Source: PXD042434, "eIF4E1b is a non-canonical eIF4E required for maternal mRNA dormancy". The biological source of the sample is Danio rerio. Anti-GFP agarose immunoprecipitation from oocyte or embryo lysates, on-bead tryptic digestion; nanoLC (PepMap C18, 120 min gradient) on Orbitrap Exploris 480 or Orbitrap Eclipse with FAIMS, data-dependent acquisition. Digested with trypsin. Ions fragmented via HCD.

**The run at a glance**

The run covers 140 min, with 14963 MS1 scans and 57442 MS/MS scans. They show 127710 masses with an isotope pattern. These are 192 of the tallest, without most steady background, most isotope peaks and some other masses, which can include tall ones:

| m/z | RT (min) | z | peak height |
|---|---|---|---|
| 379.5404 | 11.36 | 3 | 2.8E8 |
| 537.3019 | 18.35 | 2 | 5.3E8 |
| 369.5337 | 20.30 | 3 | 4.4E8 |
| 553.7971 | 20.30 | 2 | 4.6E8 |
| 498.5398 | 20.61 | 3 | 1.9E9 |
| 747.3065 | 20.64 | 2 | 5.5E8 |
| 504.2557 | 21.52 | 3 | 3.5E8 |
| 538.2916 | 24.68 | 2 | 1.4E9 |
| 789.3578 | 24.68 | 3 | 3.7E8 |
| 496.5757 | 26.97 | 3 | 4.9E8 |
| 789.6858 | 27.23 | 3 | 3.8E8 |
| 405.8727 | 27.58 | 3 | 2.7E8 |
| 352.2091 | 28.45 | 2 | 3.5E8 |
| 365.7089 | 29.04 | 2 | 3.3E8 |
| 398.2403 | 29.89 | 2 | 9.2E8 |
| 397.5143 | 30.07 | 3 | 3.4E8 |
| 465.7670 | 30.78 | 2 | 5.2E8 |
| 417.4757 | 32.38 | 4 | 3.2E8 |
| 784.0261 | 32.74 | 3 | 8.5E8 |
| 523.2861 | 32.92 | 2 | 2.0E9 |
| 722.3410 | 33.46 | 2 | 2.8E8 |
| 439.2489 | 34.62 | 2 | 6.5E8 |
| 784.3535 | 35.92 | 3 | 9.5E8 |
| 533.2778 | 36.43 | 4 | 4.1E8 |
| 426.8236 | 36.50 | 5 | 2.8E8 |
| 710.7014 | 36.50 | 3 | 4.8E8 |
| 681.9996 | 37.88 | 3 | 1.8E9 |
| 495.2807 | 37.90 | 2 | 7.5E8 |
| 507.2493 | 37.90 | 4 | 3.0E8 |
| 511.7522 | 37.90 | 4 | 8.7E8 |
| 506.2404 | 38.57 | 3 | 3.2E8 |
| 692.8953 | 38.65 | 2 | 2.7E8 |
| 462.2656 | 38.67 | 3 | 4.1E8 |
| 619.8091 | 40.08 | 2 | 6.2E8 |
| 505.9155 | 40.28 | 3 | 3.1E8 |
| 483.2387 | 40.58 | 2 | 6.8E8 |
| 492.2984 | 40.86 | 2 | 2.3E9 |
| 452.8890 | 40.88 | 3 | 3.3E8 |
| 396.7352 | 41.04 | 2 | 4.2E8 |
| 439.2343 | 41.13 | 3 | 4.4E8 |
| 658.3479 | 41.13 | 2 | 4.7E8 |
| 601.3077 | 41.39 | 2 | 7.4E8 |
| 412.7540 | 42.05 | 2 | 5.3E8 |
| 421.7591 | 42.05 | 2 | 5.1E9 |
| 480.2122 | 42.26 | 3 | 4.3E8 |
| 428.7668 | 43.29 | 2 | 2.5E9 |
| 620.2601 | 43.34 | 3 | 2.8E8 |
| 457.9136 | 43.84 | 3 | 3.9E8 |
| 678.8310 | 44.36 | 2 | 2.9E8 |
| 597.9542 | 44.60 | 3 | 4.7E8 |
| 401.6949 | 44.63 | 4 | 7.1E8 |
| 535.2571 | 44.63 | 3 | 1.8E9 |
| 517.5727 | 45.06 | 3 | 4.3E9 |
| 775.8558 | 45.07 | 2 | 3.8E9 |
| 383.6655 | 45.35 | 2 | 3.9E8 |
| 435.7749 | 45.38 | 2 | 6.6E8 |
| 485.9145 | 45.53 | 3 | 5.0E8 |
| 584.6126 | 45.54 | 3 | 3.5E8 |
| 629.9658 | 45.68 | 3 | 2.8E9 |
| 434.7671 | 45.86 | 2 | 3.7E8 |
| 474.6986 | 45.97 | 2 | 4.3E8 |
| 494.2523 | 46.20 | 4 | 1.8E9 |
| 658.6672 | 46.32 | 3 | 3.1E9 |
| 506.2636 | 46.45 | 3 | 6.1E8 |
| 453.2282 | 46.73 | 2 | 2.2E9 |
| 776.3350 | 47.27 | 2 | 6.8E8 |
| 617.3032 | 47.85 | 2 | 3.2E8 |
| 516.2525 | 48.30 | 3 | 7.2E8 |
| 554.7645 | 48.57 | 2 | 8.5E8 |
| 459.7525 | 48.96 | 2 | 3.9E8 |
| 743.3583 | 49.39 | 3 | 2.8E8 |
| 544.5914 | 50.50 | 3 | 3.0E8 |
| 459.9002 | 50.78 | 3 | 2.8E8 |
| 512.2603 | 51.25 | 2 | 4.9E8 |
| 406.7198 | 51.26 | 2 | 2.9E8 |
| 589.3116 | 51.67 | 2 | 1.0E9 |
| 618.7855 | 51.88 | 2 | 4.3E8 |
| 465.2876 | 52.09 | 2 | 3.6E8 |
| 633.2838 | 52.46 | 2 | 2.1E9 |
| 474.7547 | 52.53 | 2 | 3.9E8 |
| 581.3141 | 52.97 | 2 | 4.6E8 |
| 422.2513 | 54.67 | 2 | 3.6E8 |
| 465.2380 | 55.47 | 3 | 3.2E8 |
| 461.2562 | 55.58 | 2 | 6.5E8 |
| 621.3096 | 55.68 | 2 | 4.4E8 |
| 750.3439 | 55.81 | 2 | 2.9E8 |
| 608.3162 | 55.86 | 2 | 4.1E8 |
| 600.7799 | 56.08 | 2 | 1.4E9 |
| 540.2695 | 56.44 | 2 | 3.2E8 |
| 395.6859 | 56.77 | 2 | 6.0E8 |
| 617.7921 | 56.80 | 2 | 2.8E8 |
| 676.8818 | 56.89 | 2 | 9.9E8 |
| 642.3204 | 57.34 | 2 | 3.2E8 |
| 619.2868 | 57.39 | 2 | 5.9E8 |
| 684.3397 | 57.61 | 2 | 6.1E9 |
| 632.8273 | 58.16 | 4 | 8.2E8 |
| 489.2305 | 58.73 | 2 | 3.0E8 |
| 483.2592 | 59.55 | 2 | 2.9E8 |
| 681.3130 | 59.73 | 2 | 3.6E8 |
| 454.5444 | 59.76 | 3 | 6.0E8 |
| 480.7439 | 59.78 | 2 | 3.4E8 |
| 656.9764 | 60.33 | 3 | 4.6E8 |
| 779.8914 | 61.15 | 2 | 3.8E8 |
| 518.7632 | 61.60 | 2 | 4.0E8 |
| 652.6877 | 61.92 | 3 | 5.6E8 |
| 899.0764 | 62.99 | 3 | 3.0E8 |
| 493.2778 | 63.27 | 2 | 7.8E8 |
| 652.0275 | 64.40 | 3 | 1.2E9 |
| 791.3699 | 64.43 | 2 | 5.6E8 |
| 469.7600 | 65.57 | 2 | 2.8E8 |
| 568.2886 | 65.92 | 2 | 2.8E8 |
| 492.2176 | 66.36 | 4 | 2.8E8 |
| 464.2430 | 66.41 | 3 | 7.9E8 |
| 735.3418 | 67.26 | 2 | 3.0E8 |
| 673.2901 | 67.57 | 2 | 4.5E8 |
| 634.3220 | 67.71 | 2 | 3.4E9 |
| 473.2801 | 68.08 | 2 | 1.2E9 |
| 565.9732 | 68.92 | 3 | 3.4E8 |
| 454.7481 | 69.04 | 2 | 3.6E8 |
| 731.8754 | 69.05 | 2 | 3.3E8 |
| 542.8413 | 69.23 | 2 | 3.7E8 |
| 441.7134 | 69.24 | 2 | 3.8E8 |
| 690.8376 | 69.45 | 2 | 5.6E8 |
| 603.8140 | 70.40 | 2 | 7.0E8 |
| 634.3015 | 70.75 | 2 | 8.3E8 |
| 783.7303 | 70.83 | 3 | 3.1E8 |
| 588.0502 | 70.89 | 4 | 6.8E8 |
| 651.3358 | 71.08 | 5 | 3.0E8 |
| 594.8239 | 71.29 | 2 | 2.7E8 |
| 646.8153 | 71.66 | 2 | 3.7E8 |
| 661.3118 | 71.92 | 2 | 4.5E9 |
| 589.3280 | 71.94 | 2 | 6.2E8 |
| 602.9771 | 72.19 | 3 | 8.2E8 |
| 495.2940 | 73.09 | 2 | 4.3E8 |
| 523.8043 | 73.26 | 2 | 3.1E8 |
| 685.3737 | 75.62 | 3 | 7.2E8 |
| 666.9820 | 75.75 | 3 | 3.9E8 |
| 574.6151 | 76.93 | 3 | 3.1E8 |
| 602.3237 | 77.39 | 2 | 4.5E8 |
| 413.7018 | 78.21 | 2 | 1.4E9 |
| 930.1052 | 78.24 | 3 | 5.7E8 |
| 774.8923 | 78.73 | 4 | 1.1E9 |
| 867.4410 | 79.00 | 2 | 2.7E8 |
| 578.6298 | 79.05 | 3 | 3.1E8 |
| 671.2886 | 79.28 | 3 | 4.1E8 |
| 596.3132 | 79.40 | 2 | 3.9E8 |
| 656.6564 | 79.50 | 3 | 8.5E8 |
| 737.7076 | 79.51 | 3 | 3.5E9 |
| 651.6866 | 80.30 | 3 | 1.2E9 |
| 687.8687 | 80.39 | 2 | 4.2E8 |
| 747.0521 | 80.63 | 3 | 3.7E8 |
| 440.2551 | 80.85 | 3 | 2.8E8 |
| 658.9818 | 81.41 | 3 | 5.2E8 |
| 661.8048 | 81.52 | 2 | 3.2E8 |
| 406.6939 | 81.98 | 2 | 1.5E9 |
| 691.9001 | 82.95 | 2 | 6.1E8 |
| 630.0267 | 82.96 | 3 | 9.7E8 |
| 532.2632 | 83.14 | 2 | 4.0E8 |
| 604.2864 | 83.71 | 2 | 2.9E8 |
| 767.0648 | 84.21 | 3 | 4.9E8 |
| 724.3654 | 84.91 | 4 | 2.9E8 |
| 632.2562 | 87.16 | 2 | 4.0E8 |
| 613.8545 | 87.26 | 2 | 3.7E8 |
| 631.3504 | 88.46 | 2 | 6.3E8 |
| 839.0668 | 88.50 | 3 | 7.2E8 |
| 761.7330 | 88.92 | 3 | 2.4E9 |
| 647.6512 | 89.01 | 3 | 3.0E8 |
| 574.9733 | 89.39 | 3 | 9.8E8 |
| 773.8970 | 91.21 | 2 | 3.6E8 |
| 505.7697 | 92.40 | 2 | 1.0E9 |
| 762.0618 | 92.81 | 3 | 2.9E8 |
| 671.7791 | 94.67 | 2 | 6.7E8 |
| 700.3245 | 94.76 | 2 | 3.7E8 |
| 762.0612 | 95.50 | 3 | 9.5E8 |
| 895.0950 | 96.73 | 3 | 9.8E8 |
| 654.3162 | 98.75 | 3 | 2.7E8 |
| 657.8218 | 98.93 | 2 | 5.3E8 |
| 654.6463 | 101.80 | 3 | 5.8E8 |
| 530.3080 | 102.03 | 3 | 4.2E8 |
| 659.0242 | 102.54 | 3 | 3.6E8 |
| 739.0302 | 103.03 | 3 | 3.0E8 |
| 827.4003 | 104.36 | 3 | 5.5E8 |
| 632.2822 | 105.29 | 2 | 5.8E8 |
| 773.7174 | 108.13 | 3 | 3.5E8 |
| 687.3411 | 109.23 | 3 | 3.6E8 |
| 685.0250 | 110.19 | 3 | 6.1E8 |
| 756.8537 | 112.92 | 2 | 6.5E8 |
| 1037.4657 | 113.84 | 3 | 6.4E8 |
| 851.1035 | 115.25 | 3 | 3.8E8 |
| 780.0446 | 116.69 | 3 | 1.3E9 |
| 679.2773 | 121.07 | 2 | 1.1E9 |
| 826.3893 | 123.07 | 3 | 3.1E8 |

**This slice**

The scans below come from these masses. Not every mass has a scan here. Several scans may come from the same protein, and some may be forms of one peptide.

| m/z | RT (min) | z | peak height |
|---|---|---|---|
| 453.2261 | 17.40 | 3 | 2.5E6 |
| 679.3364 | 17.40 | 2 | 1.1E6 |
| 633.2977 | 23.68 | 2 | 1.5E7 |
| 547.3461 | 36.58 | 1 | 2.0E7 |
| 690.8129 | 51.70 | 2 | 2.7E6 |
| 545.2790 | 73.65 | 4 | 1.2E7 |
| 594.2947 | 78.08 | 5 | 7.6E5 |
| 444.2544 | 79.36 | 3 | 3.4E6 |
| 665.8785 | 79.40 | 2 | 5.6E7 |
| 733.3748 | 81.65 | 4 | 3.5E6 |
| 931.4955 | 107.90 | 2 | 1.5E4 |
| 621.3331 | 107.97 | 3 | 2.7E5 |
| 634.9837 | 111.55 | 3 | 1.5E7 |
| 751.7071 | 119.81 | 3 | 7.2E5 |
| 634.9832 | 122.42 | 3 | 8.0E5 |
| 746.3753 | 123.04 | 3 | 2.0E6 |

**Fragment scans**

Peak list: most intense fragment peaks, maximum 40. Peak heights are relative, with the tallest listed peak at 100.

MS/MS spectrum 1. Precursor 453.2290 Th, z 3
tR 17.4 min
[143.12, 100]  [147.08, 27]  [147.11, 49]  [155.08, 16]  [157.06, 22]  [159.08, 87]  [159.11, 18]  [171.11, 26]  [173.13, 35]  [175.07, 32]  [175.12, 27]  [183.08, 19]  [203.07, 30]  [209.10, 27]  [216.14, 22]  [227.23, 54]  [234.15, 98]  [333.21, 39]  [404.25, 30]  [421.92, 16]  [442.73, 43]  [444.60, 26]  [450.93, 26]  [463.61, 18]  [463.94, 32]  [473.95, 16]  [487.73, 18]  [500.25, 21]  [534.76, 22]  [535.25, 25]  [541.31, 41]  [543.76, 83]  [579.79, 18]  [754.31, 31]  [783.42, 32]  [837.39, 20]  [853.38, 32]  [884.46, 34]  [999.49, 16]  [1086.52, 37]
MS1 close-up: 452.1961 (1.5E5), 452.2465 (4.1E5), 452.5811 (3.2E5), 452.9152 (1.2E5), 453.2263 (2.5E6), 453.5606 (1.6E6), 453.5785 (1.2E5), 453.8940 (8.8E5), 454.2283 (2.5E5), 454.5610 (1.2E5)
Ions assigned: 147.11 is y1 +K, 234.15 is y2 +S, 333.21 is y3 +V, 404.25 is y4 +A, 541.31 is y5 +H, 783.42 is y7 +NQ, 884.46 is y8 +T, 442.73 is y8²⁺, 999.49 is y9 +D, 500.25 is y9²⁺, 1086.52 is y10 +S, 543.76 is y10²⁺, 159.08 is b2 +TG, 216.14 is y2-H2O, 534.76 is y10-H2O²⁺, 535.25 is y10-NH3²⁺, 143.12 is internal-GL-CO, 171.11 is internal-GL, 175.07 is internal-SD-CO, 203.07 is internal-SD, 209.10 is internal-HA
Leading candidate: TGLSDTNQHAVSK, probability 0.99
Source protein: Tudor domain-containing 6 (tdrd6, F1R237)

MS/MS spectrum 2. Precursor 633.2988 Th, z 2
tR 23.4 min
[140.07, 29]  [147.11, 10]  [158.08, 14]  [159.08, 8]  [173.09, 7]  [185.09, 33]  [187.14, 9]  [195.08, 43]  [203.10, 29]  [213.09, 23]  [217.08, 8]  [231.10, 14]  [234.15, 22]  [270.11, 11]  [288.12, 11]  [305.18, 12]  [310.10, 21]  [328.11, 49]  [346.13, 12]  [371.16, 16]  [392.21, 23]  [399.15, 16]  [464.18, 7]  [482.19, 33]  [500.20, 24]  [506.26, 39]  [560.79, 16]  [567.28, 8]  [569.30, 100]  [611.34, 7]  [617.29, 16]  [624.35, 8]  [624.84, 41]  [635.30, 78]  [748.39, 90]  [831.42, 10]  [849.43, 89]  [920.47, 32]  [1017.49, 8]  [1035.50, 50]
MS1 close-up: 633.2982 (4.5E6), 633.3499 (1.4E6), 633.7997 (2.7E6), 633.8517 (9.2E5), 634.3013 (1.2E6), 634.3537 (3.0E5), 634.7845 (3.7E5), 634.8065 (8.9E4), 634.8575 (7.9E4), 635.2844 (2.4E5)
Ions assigned: 147.11 is y1 +K, 234.15 is y2 +S, 305.18 is y3 +A, 392.21 is y4 +S, 506.26 is y5 +N, 635.30 is y6 +E, 748.39 is y7 +L, 849.43 is y8 +T, 920.47 is y9 +A, 1035.50 is y10 +D, 231.10 is b2 +ET, 346.13 is b3 +D, 617.29 is y6-H2O, 831.42 is y8-H2O, 1017.49 is y10-H2O, 213.09 is b2-H2O, 328.11 is b3-H2O, 399.15 is b4-H2O, 500.20 is b5-H2O, 203.10 is a2, 159.08 is internal-SA, 173.09 is internal-AT, 217.08 is internal-TD, 270.11 is internal-TDA-H2O, 288.12 is internal-TDA
Leading candidate: ETDATLENSASK, probability 0.99
Source protein: Tudor domain-containing 6 (tdrd6, F1R237)

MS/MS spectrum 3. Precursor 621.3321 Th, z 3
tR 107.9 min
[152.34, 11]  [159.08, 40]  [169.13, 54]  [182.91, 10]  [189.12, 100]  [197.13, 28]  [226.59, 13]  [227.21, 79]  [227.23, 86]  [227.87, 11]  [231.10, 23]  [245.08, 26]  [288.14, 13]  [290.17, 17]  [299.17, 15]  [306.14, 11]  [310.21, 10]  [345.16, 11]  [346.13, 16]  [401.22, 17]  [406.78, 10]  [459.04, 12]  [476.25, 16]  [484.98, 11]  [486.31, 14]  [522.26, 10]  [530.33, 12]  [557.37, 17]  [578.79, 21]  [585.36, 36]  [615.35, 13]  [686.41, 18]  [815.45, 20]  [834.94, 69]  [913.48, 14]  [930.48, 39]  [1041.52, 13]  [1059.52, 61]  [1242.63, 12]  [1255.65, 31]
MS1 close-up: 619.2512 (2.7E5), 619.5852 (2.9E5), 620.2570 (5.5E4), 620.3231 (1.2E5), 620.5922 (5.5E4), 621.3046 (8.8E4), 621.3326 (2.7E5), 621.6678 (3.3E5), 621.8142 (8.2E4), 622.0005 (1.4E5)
Ions assigned: 189.12 is y2 +GL, 290.17 is y3 +T, 585.36 is b5, 686.41 is b6 +T, 815.45 is b7 +E, 930.48 is b8 +D, 1059.52 is b9 +E, 578.79 is b10²⁺ +P, 1255.65 is b11 +V, 476.25 is y5-H2O, 1041.52 is b9-H2O, 557.37 is a5, 288.14 is internal-GFT-H2O, 306.14 is internal-GFT, 310.21 is internal-PVL, 346.13 is internal-TED
Leading candidate: KLETITEDEPVLGFTGL, probability 0.99
Source protein: Tudor domain-containing 6 (tdrd6, F1R237)

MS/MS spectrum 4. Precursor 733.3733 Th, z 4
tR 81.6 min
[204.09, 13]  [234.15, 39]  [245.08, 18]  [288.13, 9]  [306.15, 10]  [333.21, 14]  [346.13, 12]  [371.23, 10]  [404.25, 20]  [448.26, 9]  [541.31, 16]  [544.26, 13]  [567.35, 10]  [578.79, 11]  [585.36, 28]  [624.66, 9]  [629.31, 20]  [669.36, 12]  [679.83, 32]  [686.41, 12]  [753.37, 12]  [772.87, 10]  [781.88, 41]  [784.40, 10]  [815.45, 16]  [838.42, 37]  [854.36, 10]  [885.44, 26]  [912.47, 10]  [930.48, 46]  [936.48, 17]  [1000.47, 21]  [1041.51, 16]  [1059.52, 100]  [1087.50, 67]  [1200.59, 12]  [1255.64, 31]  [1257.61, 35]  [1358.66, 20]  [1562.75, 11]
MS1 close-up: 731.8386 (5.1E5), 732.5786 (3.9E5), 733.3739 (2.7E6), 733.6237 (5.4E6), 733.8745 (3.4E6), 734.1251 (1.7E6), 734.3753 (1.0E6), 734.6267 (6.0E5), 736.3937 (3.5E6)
Compared with scan 3, the neutral mass is about 1068.49 Da heavier. Shared peaks include scan 3's b5, b6, b7, b8, b9, b10²⁺ and b11. Shifted by that mass: scan 3's y2 to 1257.61 (y12 here), y3 to 1358.66 (y13 here).
Ions assigned: 234.15 is y2 +SK, 333.21 is y3 +V, 404.25 is y4 +A, 541.31 is y5 +H, 669.36 is y6 +Q, 784.40 is y7 +N(+0.98), 885.44 is y8 +T, 1000.47 is y9 +D, 1087.50 is y10 +S, 544.26 is y10²⁺, 1200.59 is y11 +L, 1257.61 is y12 +G, 629.31 is y12²⁺, 1358.66 is y13 +T, 679.83 is y13²⁺, 753.37 is y14²⁺ +F, 1562.75 is y15 +G, 781.88 is y15²⁺, 838.42 is y16²⁺ +L, 936.48 is y18²⁺ +PV, 624.66 is y18³⁺, 371.23 is b3 +KLE, 585.36 is b5 +TI, 686.41 is b6 +T, 815.45 is b7 +E, 930.48 is b8 +D, 1059.52 is b9 +E, 578.79 is b10²⁺ +P, 1255.64 is b11 +V, 772.87 is y15-H2O²⁺, 567.35 is b5-H2O, 912.47 is b8-H2O, 1041.51 is b9-H2O, 245.08 is internal-ED, 288.13 is internal-GFT-H2O, 306.15 is internal-GFT, 346.13 is internal-TED
Leading candidate: KLETITEDEPVLGFTGLSDTN(+0.98)QHAVSK, probability 0.90; KLETITEDEPVLGFTGLSDTNQ(+0.98)HAVSK, probability 0.05
The site of the modification is ambiguous.
Source protein: Tudor domain-containing 6 (tdrd6, F1R237)

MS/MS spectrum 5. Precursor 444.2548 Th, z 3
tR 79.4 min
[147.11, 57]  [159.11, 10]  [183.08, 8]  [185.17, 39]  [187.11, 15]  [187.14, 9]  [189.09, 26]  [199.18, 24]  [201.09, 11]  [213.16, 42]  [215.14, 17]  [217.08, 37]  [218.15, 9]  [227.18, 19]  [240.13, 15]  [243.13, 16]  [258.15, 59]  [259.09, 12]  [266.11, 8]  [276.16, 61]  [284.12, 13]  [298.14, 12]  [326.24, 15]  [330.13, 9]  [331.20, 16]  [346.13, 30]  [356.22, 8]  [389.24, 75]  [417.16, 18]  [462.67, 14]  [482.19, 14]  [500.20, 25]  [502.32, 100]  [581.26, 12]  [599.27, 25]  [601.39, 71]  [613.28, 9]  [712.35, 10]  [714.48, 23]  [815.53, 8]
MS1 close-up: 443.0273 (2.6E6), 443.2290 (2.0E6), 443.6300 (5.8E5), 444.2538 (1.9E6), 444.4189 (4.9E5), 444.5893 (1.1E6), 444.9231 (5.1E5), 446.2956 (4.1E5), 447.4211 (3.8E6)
Ions assigned: 147.11 is y1 +K, 276.16 is y2 +E, 389.24 is y3 +L, 502.32 is y4 +L, 601.39 is y5 +V, 714.48 is y6 +L, 815.53 is y7 +T, 187.11 is b2 +VS, 258.15 is y2-H2O, 298.14 is b3-H2O, 599.27 is b6-H2O, 712.35 is b7-H2O, 159.11 is a2, 183.08 is internal-EA-H2O, 185.17 is internal-LV-CO, 187.14 is internal-TL-CO, 189.09 is internal-SE-CO, 199.18 is internal-LL-CO, 201.09 is internal-EA, 213.16 is internal-LV, 215.14 is internal-TL, 217.08 is internal-SE, 227.18 is internal-LL, 243.13 is internal-LE, 259.09 is internal-EE, 326.24 is internal-LVL, 330.13 is internal-EEA, 346.13 is internal-SEE, 356.22 is internal-LLE, 417.16 is internal-SEEA
Leading candidate: VSEEATLVLLEK, probability 0.99
Source protein: Tudor domain-containing 6 (tdrd6, F1R237)

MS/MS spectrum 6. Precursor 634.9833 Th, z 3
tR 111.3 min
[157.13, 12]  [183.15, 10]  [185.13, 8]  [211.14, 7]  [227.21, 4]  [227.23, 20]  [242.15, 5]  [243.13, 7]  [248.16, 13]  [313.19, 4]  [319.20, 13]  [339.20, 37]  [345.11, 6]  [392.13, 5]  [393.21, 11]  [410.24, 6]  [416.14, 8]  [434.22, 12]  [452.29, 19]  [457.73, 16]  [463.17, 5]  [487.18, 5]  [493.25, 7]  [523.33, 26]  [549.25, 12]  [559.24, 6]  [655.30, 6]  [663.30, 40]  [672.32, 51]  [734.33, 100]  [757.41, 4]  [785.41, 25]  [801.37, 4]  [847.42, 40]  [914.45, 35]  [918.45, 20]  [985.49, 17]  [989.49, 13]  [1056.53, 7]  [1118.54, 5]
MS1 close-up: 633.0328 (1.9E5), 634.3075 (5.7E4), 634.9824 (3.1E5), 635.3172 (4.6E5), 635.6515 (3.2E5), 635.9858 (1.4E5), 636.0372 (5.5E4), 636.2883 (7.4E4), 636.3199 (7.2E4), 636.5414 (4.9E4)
Ions assigned: 248.16 is y2 +TK, 319.20 is y3 +A, 434.22 is y4 +D, 549.25 is y5 +D, 663.30 is y6 +N, 734.33 is y7 +A, 847.42 is y8 +I, 918.45 is y9 +A, 989.49 is y10 +A, 1118.54 is y11 +E, 211.14 is b2 +PL, 339.20 is b3 +Q, 452.29 is b4 +I, 523.33 is b5 +A, 672.32 is b6 +C[+45.9877], 785.41 is b7 +I, 914.45 is b8 +E, 985.49 is b9 +A, 1056.53 is b10 +A, 655.30 is b6-NH3, 183.15 is a2, 757.41 is a7, 157.13 is internal-IA-CO, 185.13 is internal-IA, 242.15 is internal-LQ, 243.13 is internal-IE, 313.19 is internal-QIA, 345.11 is internal-NDD, 392.13 is internal-C[+45.9877]IE, 416.14 is internal-ANDD, 463.17 is internal-AC[+45.9877]IE
Leading candidate: PLQIAC[+45.9877]IEAAIANDDATK, probability 0.90
Source protein: Tudor domain-containing 6 (tdrd6, F1R237)

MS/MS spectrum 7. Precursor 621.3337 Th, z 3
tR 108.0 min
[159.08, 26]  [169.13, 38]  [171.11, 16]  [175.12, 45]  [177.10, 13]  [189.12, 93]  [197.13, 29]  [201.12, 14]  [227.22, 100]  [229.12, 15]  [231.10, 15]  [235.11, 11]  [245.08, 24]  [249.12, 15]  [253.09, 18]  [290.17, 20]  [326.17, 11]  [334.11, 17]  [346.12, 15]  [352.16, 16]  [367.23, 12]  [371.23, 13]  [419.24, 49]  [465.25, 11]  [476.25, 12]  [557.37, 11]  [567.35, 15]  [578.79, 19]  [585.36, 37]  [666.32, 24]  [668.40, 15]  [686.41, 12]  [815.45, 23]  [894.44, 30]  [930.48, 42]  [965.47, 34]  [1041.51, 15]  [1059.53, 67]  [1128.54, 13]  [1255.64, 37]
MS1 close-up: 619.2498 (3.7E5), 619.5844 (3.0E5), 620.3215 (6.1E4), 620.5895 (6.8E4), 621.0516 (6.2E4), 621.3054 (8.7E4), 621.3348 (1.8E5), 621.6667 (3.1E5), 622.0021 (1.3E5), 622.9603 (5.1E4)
Same precursor as scan 3 and at about the same time. The peaks in common include that scan's b6, b7, b8, b9, b10²⁺, b11, y2 and y3.
Ions assigned: 189.12 is y2 +GL, 290.17 is y3 +T, 371.23 is b3 +KLE, 585.36 is b5 +TI, 686.41 is b6 +T, 815.45 is b7 +E, 930.48 is b8 +D, 1059.53 is b9 +E, 578.79 is b10²⁺ +P, 1255.64 is b11 +V, 171.11 is y2-H2O, 476.25 is y5-H2O, 567.35 is b5-H2O, 668.40 is b6-H2O, 1041.51 is b9-H2O, 557.37 is a5, 159.08 is internal-TG, 169.13 is internal-PV-CO, 197.13 is internal-PV, 231.10 is internal-ET, 245.08 is internal-ED, 249.12 is internal-FT, 326.17 is internal-EPV, 346.12 is internal-TED, 367.23 is internal-PVLG
Leading candidate: KLETITEDEPVLGFTGL, probability 0.99
Source protein: Tudor domain-containing 6 (tdrd6, F1R237)

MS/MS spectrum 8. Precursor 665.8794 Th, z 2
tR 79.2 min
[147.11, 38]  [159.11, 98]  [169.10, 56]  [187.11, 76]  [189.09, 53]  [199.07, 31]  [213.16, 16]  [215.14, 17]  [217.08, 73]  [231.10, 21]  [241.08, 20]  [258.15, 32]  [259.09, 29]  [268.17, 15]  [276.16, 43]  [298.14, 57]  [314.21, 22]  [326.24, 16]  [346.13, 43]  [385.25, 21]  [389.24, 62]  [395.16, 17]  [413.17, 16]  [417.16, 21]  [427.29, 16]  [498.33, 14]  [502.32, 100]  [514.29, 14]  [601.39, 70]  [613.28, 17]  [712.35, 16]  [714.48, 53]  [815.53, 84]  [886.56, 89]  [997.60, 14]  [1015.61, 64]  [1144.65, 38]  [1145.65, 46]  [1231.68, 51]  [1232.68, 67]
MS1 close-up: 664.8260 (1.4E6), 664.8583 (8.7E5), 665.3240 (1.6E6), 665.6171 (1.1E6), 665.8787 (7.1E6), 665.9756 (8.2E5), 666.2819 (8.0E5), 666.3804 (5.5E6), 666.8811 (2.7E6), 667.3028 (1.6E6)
The same neutral mass as scan 5, at another charge and at about the same time. The peaks in common include scan 5's b2, y1, y2, y3, y4, y5, y6 and y7.
Ions assigned: 147.11 is y1 +K, 276.16 is y2 +E, 389.24 is y3 +L, 502.32 is y4 +L, 601.39 is y5 +V, 714.48 is y6 +L, 815.53 is y7 +T, 886.56 is y8 +A, 1015.61 is y9 +E, 1144.65 is y10 +E, 1231.68 is y11 +S, 187.11 is b2 +VS, 258.15 is y2-H2O, 997.60 is y9-H2O, 169.10 is b2-H2O, 298.14 is b3-H2O, 712.35 is b7-H2O, 159.11 is a2, 189.09 is internal-SE-CO, 199.07 is internal-SE-H2O, 213.16 is internal-LV, 215.14 is internal-TL, 217.08 is internal-SE, 231.10 is internal-EE-CO, 241.08 is internal-EE-H2O, 259.09 is internal-EE, 314.21 is internal-TLV, 326.24 is internal-LVL, 346.13 is internal-SEE, 385.25 is internal-ATLV, 417.16 is internal-SEEA, 427.29 is internal-TLVL, 1145.65 is y10 13C, 1232.68 is y11 13C
Leading candidate: VSEEATLVLLEK, probability 0.99
Source protein: Tudor domain-containing 6 (tdrd6, F1R237)

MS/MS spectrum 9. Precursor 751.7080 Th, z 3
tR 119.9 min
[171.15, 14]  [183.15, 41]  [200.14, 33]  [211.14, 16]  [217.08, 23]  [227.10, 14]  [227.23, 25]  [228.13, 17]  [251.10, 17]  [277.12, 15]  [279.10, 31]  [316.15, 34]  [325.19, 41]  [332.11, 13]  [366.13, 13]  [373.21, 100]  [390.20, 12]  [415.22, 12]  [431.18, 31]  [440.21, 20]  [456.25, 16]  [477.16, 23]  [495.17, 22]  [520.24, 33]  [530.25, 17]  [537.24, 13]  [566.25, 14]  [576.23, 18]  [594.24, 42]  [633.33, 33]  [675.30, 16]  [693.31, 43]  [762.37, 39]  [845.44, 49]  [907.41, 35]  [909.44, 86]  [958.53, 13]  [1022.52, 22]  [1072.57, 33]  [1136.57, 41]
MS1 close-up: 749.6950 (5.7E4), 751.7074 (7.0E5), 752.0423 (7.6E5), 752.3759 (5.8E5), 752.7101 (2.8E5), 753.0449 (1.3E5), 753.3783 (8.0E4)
Ions assigned: 373.21 is y3 +PEK, 520.24 is y4 +M(+15.99), 633.33 is y5 +I, 762.37 is y6 +E, 909.44 is y7 +F, 1022.52 is y8 +I, 1136.57 is y9 +N, 279.10 is b2 +YD, 366.13 is b3 +S, 495.17 is b4 +E, 594.24 is b5 +V, 693.31 is b6 +V, 907.41 is b8 +VD, 456.25 is y4-CH4SO, 845.44 is y7-CH4SO, 958.53 is y8-CH4SO, 1072.57 is y9-CH4SO, 477.16 is b4-H2O, 576.23 is b5-H2O, 675.30 is b6-H2O, 251.10 is a2, 566.25 is a5, 183.15 is internal-PI-CO, 200.14 is internal-IN-CO, 211.14 is internal-PI, 217.08 is internal-SE, 227.10 is internal-PE, 228.13 is internal-IN, 277.12 is internal-FE, 316.15 is internal-SEV, 325.19 is internal-PIN, 332.11 is internal-DSE, 390.20 is internal-IFE, 415.22 is internal-SEVV, 431.18 is internal-DSEV, 440.21 is internal-DPIN, 537.24 is internal-FEIM(+15.99)
Leading candidate: YDSEVVVDPINIFEIM(+15.99)PEK, probability 0.99
Source protein: Tudor domain-containing 6 (tdrd6, F1R237)

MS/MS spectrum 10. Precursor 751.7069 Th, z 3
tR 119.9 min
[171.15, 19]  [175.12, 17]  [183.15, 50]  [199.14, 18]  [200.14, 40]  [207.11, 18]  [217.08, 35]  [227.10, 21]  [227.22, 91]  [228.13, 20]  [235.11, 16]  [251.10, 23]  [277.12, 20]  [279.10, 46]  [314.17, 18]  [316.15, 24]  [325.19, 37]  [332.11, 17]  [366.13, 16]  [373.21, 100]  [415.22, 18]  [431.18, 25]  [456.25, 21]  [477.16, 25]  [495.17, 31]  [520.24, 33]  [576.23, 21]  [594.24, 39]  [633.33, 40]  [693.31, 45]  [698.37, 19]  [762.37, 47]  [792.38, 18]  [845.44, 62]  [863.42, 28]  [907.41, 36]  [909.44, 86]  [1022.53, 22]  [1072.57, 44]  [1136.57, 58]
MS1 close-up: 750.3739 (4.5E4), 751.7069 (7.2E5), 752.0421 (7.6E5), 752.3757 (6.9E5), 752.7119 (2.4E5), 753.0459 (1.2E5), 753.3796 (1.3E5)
The same precursor as scan 9 and at about the same time. Shared peaks include that scan's b8, y3, y4, y5, y6, y7, y8 and y9.
Ions assigned: 373.21 is y3 +PEK, 520.24 is y4 +M(+15.99), 633.33 is y5 +I, 762.37 is y6 +E, 909.44 is y7 +F, 1022.53 is y8 +I, 1136.57 is y9 +N, 279.10 is b2 +YD, 366.13 is b3 +S, 495.17 is b4 +E, 594.24 is b5 +V, 693.31 is b6 +V, 792.38 is b7 +V, 907.41 is b8 +D, 456.25 is y4-CH4SO, 698.37 is y6-CH4SO, 845.44 is y7-CH4SO, 1072.57 is y9-CH4SO, 477.16 is b4-H2O, 576.23 is b5-H2O, 251.10 is a2, 171.15 is internal-VV-CO, 199.14 is internal-VV, 200.14 is internal-IN-CO, 217.08 is internal-SE, 227.10 is internal-PE, 228.13 is internal-IN, 277.12 is internal-FE, 314.17 is internal-VVD, 316.15 is internal-SEV, 325.19 is internal-PIN, 332.11 is internal-DSE, 415.22 is internal-SEVV, 431.18 is internal-DSEV
Leading candidate: YDSEVVVDPINIFEIM(+15.99)PEK, probability 0.99
Source protein: Tudor domain-containing 6 (tdrd6, F1R237)

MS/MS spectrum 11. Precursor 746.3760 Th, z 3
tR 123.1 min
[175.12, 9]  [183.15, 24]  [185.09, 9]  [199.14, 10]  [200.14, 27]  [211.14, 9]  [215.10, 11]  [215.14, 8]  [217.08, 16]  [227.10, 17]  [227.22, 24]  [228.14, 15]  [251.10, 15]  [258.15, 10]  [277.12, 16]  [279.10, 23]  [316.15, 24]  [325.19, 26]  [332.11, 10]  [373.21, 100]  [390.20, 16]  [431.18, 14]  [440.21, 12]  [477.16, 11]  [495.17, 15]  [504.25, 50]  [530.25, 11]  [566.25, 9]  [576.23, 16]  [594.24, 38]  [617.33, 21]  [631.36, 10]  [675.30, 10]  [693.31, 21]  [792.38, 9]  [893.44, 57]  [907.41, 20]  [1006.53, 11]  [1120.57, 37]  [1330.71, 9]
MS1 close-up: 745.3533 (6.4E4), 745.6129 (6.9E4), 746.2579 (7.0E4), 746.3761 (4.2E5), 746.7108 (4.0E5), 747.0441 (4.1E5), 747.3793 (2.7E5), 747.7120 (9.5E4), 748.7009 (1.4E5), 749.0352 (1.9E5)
Relative to scan 10, the neutral mass is about 15.99 Da lighter. The peaks in common include scan 10's b2, b4, b5, b6, b7, b8 and y3. Moved by the same mass: that scan's y4 to 504.25, y5 to 617.33, y7 to 893.44, y8 to 1006.53, y9 to 1120.57.
Ions assigned: 373.21 is y3 +PEK, 504.25 is y4 +M, 617.33 is y5 +I, 893.44 is y7 +FE, 1006.53 is y8 +I, 1120.57 is y9 +N, 1330.71 is y11 +PI, 279.10 is b2 +YD, 495.17 is b4 +SE, 594.24 is b5 +V, 693.31 is b6 +V, 792.38 is b7 +V, 907.41 is b8 +D, 258.15 is y2-H2O, 477.16 is b4-H2O, 576.23 is b5-H2O, 675.30 is b6-H2O, 251.10 is a2, 566.25 is a5, 183.15 is internal-PI-CO, 199.14 is internal-VV, 200.14 is internal-IN-CO, 211.14 is internal-PI, 215.10 is internal-VD, 217.08 is internal-SE, 227.10 is internal-PE, 228.14 is internal-IN, 277.12 is internal-FE, 316.15 is internal-SEV, 325.19 is internal-PIN, 332.11 is internal-DSE, 390.20 is internal-IFE, 431.18 is internal-DSEV, 440.21 is internal-DPIN
Leading candidate: YDSEVVVDPINIFEIMPEK, probability 0.99
Source protein: Tudor domain-containing 6 (tdrd6, F1R237)

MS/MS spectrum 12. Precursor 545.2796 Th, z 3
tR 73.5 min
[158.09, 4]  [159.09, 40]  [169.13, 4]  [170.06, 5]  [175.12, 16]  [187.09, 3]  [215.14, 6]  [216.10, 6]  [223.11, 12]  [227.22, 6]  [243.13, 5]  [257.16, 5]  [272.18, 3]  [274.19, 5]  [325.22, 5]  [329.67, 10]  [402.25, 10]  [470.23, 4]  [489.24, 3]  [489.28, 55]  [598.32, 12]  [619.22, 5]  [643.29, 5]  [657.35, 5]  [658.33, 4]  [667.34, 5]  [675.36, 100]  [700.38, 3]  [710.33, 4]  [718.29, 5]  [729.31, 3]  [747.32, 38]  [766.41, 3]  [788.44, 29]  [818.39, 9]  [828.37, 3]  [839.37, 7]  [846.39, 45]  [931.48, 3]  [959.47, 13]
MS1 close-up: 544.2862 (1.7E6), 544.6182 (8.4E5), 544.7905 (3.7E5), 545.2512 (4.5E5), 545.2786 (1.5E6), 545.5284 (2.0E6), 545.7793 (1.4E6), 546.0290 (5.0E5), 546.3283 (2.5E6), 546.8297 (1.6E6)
Ions assigned: 175.12 is y1 +R, 274.19 is y2 +V, 402.25 is y3 +Q, 489.28 is y4 +S, 675.36 is y5 +W, 788.44 is y6 +I, 325.22 is b3 +KPV, 598.32 is b6 +GSE, 747.32 is b7 +C[+45.9877], 846.39 is b8 +V, 959.47 is b9 +I, 158.09 is y1-NH3, 257.16 is y2-NH3, 657.35 is y5-H2O, 658.33 is y5-NH3, 329.67 is y5-NH3²⁺, 729.31 is b7-H2O, 828.37 is b8-H2O, 818.39 is a8, 931.48 is a9, 216.10 is internal-SQ, 470.23 is internal-PVGSE, 619.22 is internal-PVGSEC[+45.9877], 159.09 is W immonium
Leading candidate: KPVGSEC[+45.9877]VIWSQVR, probability 0.90
Source protein: Tudor domain-containing 6 (tdrd6, F1R237)

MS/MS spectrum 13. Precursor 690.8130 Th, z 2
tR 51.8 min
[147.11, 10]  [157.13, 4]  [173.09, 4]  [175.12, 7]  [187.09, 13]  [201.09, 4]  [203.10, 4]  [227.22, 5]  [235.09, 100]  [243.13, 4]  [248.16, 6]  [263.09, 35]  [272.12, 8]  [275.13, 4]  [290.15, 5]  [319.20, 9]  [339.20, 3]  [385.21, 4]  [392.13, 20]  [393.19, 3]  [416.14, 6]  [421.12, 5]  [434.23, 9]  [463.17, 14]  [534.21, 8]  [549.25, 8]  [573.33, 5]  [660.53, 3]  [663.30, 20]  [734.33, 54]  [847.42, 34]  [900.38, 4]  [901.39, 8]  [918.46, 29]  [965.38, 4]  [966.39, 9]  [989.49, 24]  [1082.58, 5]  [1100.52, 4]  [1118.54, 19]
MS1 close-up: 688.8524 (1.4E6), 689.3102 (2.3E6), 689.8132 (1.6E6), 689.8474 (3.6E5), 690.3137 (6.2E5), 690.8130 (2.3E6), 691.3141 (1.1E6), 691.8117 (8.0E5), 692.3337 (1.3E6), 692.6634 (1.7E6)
Against scan 6, the neutral mass is about 522.32 Da lighter. The peaks in common include scan 6's y4, y5, y6, y7, y8, y9, y10 and y11. Moved by the same mass: scan 6's b7 to 263.09 (b2 here), b8 to 392.13 (b3 here), b9 to 463.17 (b4 here), b10 to 534.21 (b5 here).
Ions assigned: 147.11 is y1 +K, 248.16 is y2 +T, 319.20 is y3 +A, 434.23 is y4 +D, 549.25 is y5 +D, 663.30 is y6 +N, 734.33 is y7 +A, 847.42 is y8 +I, 918.46 is y9 +A, 989.49 is y10 +A, 1118.54 is y11 +E, 263.09 is b2 +C[+45.9877]I, 392.13 is b3 +E, 463.17 is b4 +A, 534.21 is b5 +A, 1100.52 is y11-H2O, 235.09 is a2, 173.09 is internal-AT, 201.09 is internal-EA, 243.13 is internal-IE, 272.12 is internal-EAA, 385.21 is internal-IEAA, 416.14 is internal-ANDD
Leading candidate: C[+45.9877]IEAAIANDDATK, probability 0.90
Source protein: Tudor domain-containing 6 (tdrd6, F1R237)

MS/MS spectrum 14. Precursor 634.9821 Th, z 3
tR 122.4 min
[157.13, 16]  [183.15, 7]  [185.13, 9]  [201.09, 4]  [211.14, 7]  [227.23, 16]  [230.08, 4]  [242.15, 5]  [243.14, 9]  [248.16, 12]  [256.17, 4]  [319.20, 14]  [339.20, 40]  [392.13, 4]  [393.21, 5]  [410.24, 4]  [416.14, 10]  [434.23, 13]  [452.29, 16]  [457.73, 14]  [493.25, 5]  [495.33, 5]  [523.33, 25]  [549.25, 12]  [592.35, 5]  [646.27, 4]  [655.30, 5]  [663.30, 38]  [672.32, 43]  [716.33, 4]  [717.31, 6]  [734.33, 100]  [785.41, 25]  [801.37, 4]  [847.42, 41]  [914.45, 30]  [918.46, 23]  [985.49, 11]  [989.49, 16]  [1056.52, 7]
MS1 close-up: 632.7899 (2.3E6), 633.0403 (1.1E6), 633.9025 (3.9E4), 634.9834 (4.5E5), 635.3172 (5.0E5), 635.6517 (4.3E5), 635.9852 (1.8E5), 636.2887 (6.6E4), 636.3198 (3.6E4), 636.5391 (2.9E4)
The same precursor as scan 6, but 11 min later. Recurring here: scan 6's y3, y4, y5, y6, y7, y8, y9 and y10.
Ions assigned: 248.16 is y2 +TK, 319.20 is y3 +A, 434.23 is y4 +D, 549.25 is y5 +D, 663.30 is y6 +N, 734.33 is y7 +A, 847.42 is y8 +I, 918.46 is y9 +A, 989.49 is y10 +A, 211.14 is b2 +PL, 339.20 is b3 +Q, 452.29 is b4 +I, 523.33 is b5 +A, 672.32 is b6 +C[+45.9877], 785.41 is b7 +I, 914.45 is b8 +E, 985.49 is b9 +A, 1056.52 is b10 +A, 646.27 is y6-NH3, 716.33 is y7-H2O, 655.30 is b6-NH3, 183.15 is a2, 495.33 is a5, 157.13 is internal-IA-CO, 185.13 is internal-IA, 201.09 is internal-EA, 230.08 is internal-ND, 242.15 is internal-LQ, 243.14 is internal-IE, 256.17 is internal-AAI, 392.13 is internal-C[+45.9877]IE, 416.14 is internal-ANDD
Leading candidate: PLQIAC[+45.9877]IEAAIANDDATK, probability 0.90
Source protein: Tudor domain-containing 6 (tdrd6, F1R237)

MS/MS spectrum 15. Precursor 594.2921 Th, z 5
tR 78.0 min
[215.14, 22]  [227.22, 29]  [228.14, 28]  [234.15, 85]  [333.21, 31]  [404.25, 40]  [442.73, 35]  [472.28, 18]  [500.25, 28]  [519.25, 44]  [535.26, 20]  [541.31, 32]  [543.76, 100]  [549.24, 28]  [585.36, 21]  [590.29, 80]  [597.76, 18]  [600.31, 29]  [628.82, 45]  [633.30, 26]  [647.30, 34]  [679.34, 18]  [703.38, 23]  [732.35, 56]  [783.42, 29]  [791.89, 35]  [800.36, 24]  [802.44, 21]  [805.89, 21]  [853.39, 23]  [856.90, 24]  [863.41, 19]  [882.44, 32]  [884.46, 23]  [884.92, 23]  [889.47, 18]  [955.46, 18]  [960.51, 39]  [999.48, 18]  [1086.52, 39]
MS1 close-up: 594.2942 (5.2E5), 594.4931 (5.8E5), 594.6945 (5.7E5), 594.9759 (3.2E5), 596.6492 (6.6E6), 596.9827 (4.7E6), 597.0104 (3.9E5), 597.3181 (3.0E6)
Compared with scan 4, the neutral mass is about 36.96 Da heavier. The peaks in common include that scan's b5, y2, y3, y4 and y5.
Ions assigned: 234.15 is y2 +SK, 333.21 is y3 +V, 404.25 is y4 +A, 541.31 is y5 +H, 783.42 is y7 +NQ, 884.46 is y8 +T, 442.73 is y8²⁺, 500.25 is y9²⁺ +D, 1086.52 is y10 +S, 543.76 is y10²⁺, 600.31 is y11²⁺ +L, 628.82 is y12²⁺ +G, 679.34 is y13²⁺ +T, 472.28 is b4, 585.36 is b5 +I, 549.24 is b9²⁺, 597.76 is b10²⁺ +P, 647.30 is b11²⁺ +V, 732.35 is b13²⁺ +LG, 805.89 is b14²⁺ +F, 884.92 is b16²⁺ +TG, 215.14 is internal-TI
Leading candidate: KLETITEDEPVLGFTGLSDTNQHAVSK with a calcium ion in place of two protons (+37.947 Da) (unlocalised), probability 0.90
Source protein: Tudor domain-containing 6 (tdrd6, F1R237)

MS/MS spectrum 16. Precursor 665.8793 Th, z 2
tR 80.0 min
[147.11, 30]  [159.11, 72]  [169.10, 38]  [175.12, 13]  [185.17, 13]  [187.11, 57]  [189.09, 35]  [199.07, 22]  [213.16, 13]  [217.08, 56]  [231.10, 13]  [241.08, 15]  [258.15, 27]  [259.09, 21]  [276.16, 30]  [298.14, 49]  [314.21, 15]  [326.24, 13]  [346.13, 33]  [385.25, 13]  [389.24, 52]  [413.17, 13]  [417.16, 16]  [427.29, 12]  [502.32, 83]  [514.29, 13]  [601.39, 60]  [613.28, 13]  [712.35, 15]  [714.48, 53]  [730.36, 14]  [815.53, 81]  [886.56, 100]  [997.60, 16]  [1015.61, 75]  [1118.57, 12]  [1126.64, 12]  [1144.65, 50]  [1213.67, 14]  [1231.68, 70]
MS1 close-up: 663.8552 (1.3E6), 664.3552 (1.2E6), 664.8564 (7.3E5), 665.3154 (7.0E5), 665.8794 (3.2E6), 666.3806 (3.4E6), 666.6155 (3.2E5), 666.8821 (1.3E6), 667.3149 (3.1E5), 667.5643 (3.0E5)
Same precursor as scan 8. Recurring here: scan 8's y4, y5, y6, y7, y8, y9, y10 and y11.
Ions assigned: 147.11 is y1 +K, 276.16 is y2 +E, 389.24 is y3 +L, 502.32 is y4 +L, 601.39 is y5 +V, 714.48 is y6 +L, 815.53 is y7 +T, 886.56 is y8 +A, 1015.61 is y9 +E, 1144.65 is y10 +E, 1231.68 is y11 +S, 187.11 is b2 +VS, 730.36 is b7, 258.15 is y2-H2O, 997.60 is y9-H2O, 1126.64 is y10-H2O, 1213.67 is y11-H2O, 169.10 is b2-H2O, 298.14 is b3-H2O, 712.35 is b7-H2O, 159.11 is a2, 185.17 is internal-LV-CO, 189.09 is internal-SE-CO, 199.07 is internal-SE-H2O, 213.16 is internal-LV, 217.08 is internal-SE, 231.10 is internal-EE-CO, 241.08 is internal-EE-H2O, 259.09 is internal-EE, 314.21 is internal-TLV, 326.24 is internal-LVL, 346.13 is internal-SEE, 385.25 is internal-ATLV, 417.16 is internal-SEEA, 427.29 is internal-TLVL
Leading candidate: VSEEATLVLLEK, probability 0.99
Source protein: Tudor domain-containing 6 (tdrd6, F1R237)

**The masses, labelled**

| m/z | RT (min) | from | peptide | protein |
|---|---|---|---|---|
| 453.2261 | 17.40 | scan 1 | TGLSDTNQHAVSK | tdrd6 |
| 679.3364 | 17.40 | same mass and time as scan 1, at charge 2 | TGLSDTNQHAVSK | tdrd6 |
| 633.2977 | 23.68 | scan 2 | ETDATLENSASK | tdrd6 |
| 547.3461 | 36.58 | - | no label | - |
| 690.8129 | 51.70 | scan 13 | C[+45.9877]IEAAIANDDATK | tdrd6 |
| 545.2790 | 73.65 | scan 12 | KPVGSEC[+45.9877]VIWSQVR | tdrd6 |
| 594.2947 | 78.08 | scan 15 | KLETITEDEPVLGFTGLSDTNQHAVSK with a calcium ion in place of two protons (+37.947 Da) (unlocalised) | tdrd6 |
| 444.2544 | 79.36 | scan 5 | VSEEATLVLLEK | tdrd6 |
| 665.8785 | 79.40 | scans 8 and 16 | VSEEATLVLLEK | tdrd6 |
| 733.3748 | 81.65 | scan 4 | KLETITEDEPVLGFTGLSDTN(+0.98)QHAVSK (site uncertain) | tdrd6 |
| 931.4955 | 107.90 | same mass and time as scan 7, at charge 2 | KLETITEDEPVLGFTGL | tdrd6 |
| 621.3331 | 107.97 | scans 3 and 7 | KLETITEDEPVLGFTGL | tdrd6 |
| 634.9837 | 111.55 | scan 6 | PLQIAC[+45.9877]IEAAIANDDATK | tdrd6 |
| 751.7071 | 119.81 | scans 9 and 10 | YDSEVVVDPINIFEIM(+15.99)PEK | tdrd6 |
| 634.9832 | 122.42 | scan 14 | PLQIAC[+45.9877]IEAAIANDDATK | tdrd6 |
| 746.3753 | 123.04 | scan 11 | YDSEVVVDPINIFEIMPEK | tdrd6 |

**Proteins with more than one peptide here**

- Scans 1, 2, 3, 4, 5, 6, 7, 8, 9, 10, 11, 12, 13, 14, 15 and 16: 9 peptides of Tudor domain-containing 6 (tdrd6, F1R237). These scans cover residues 1713-1739, 1797-1810 and 1821-1881 of its 2117 residues.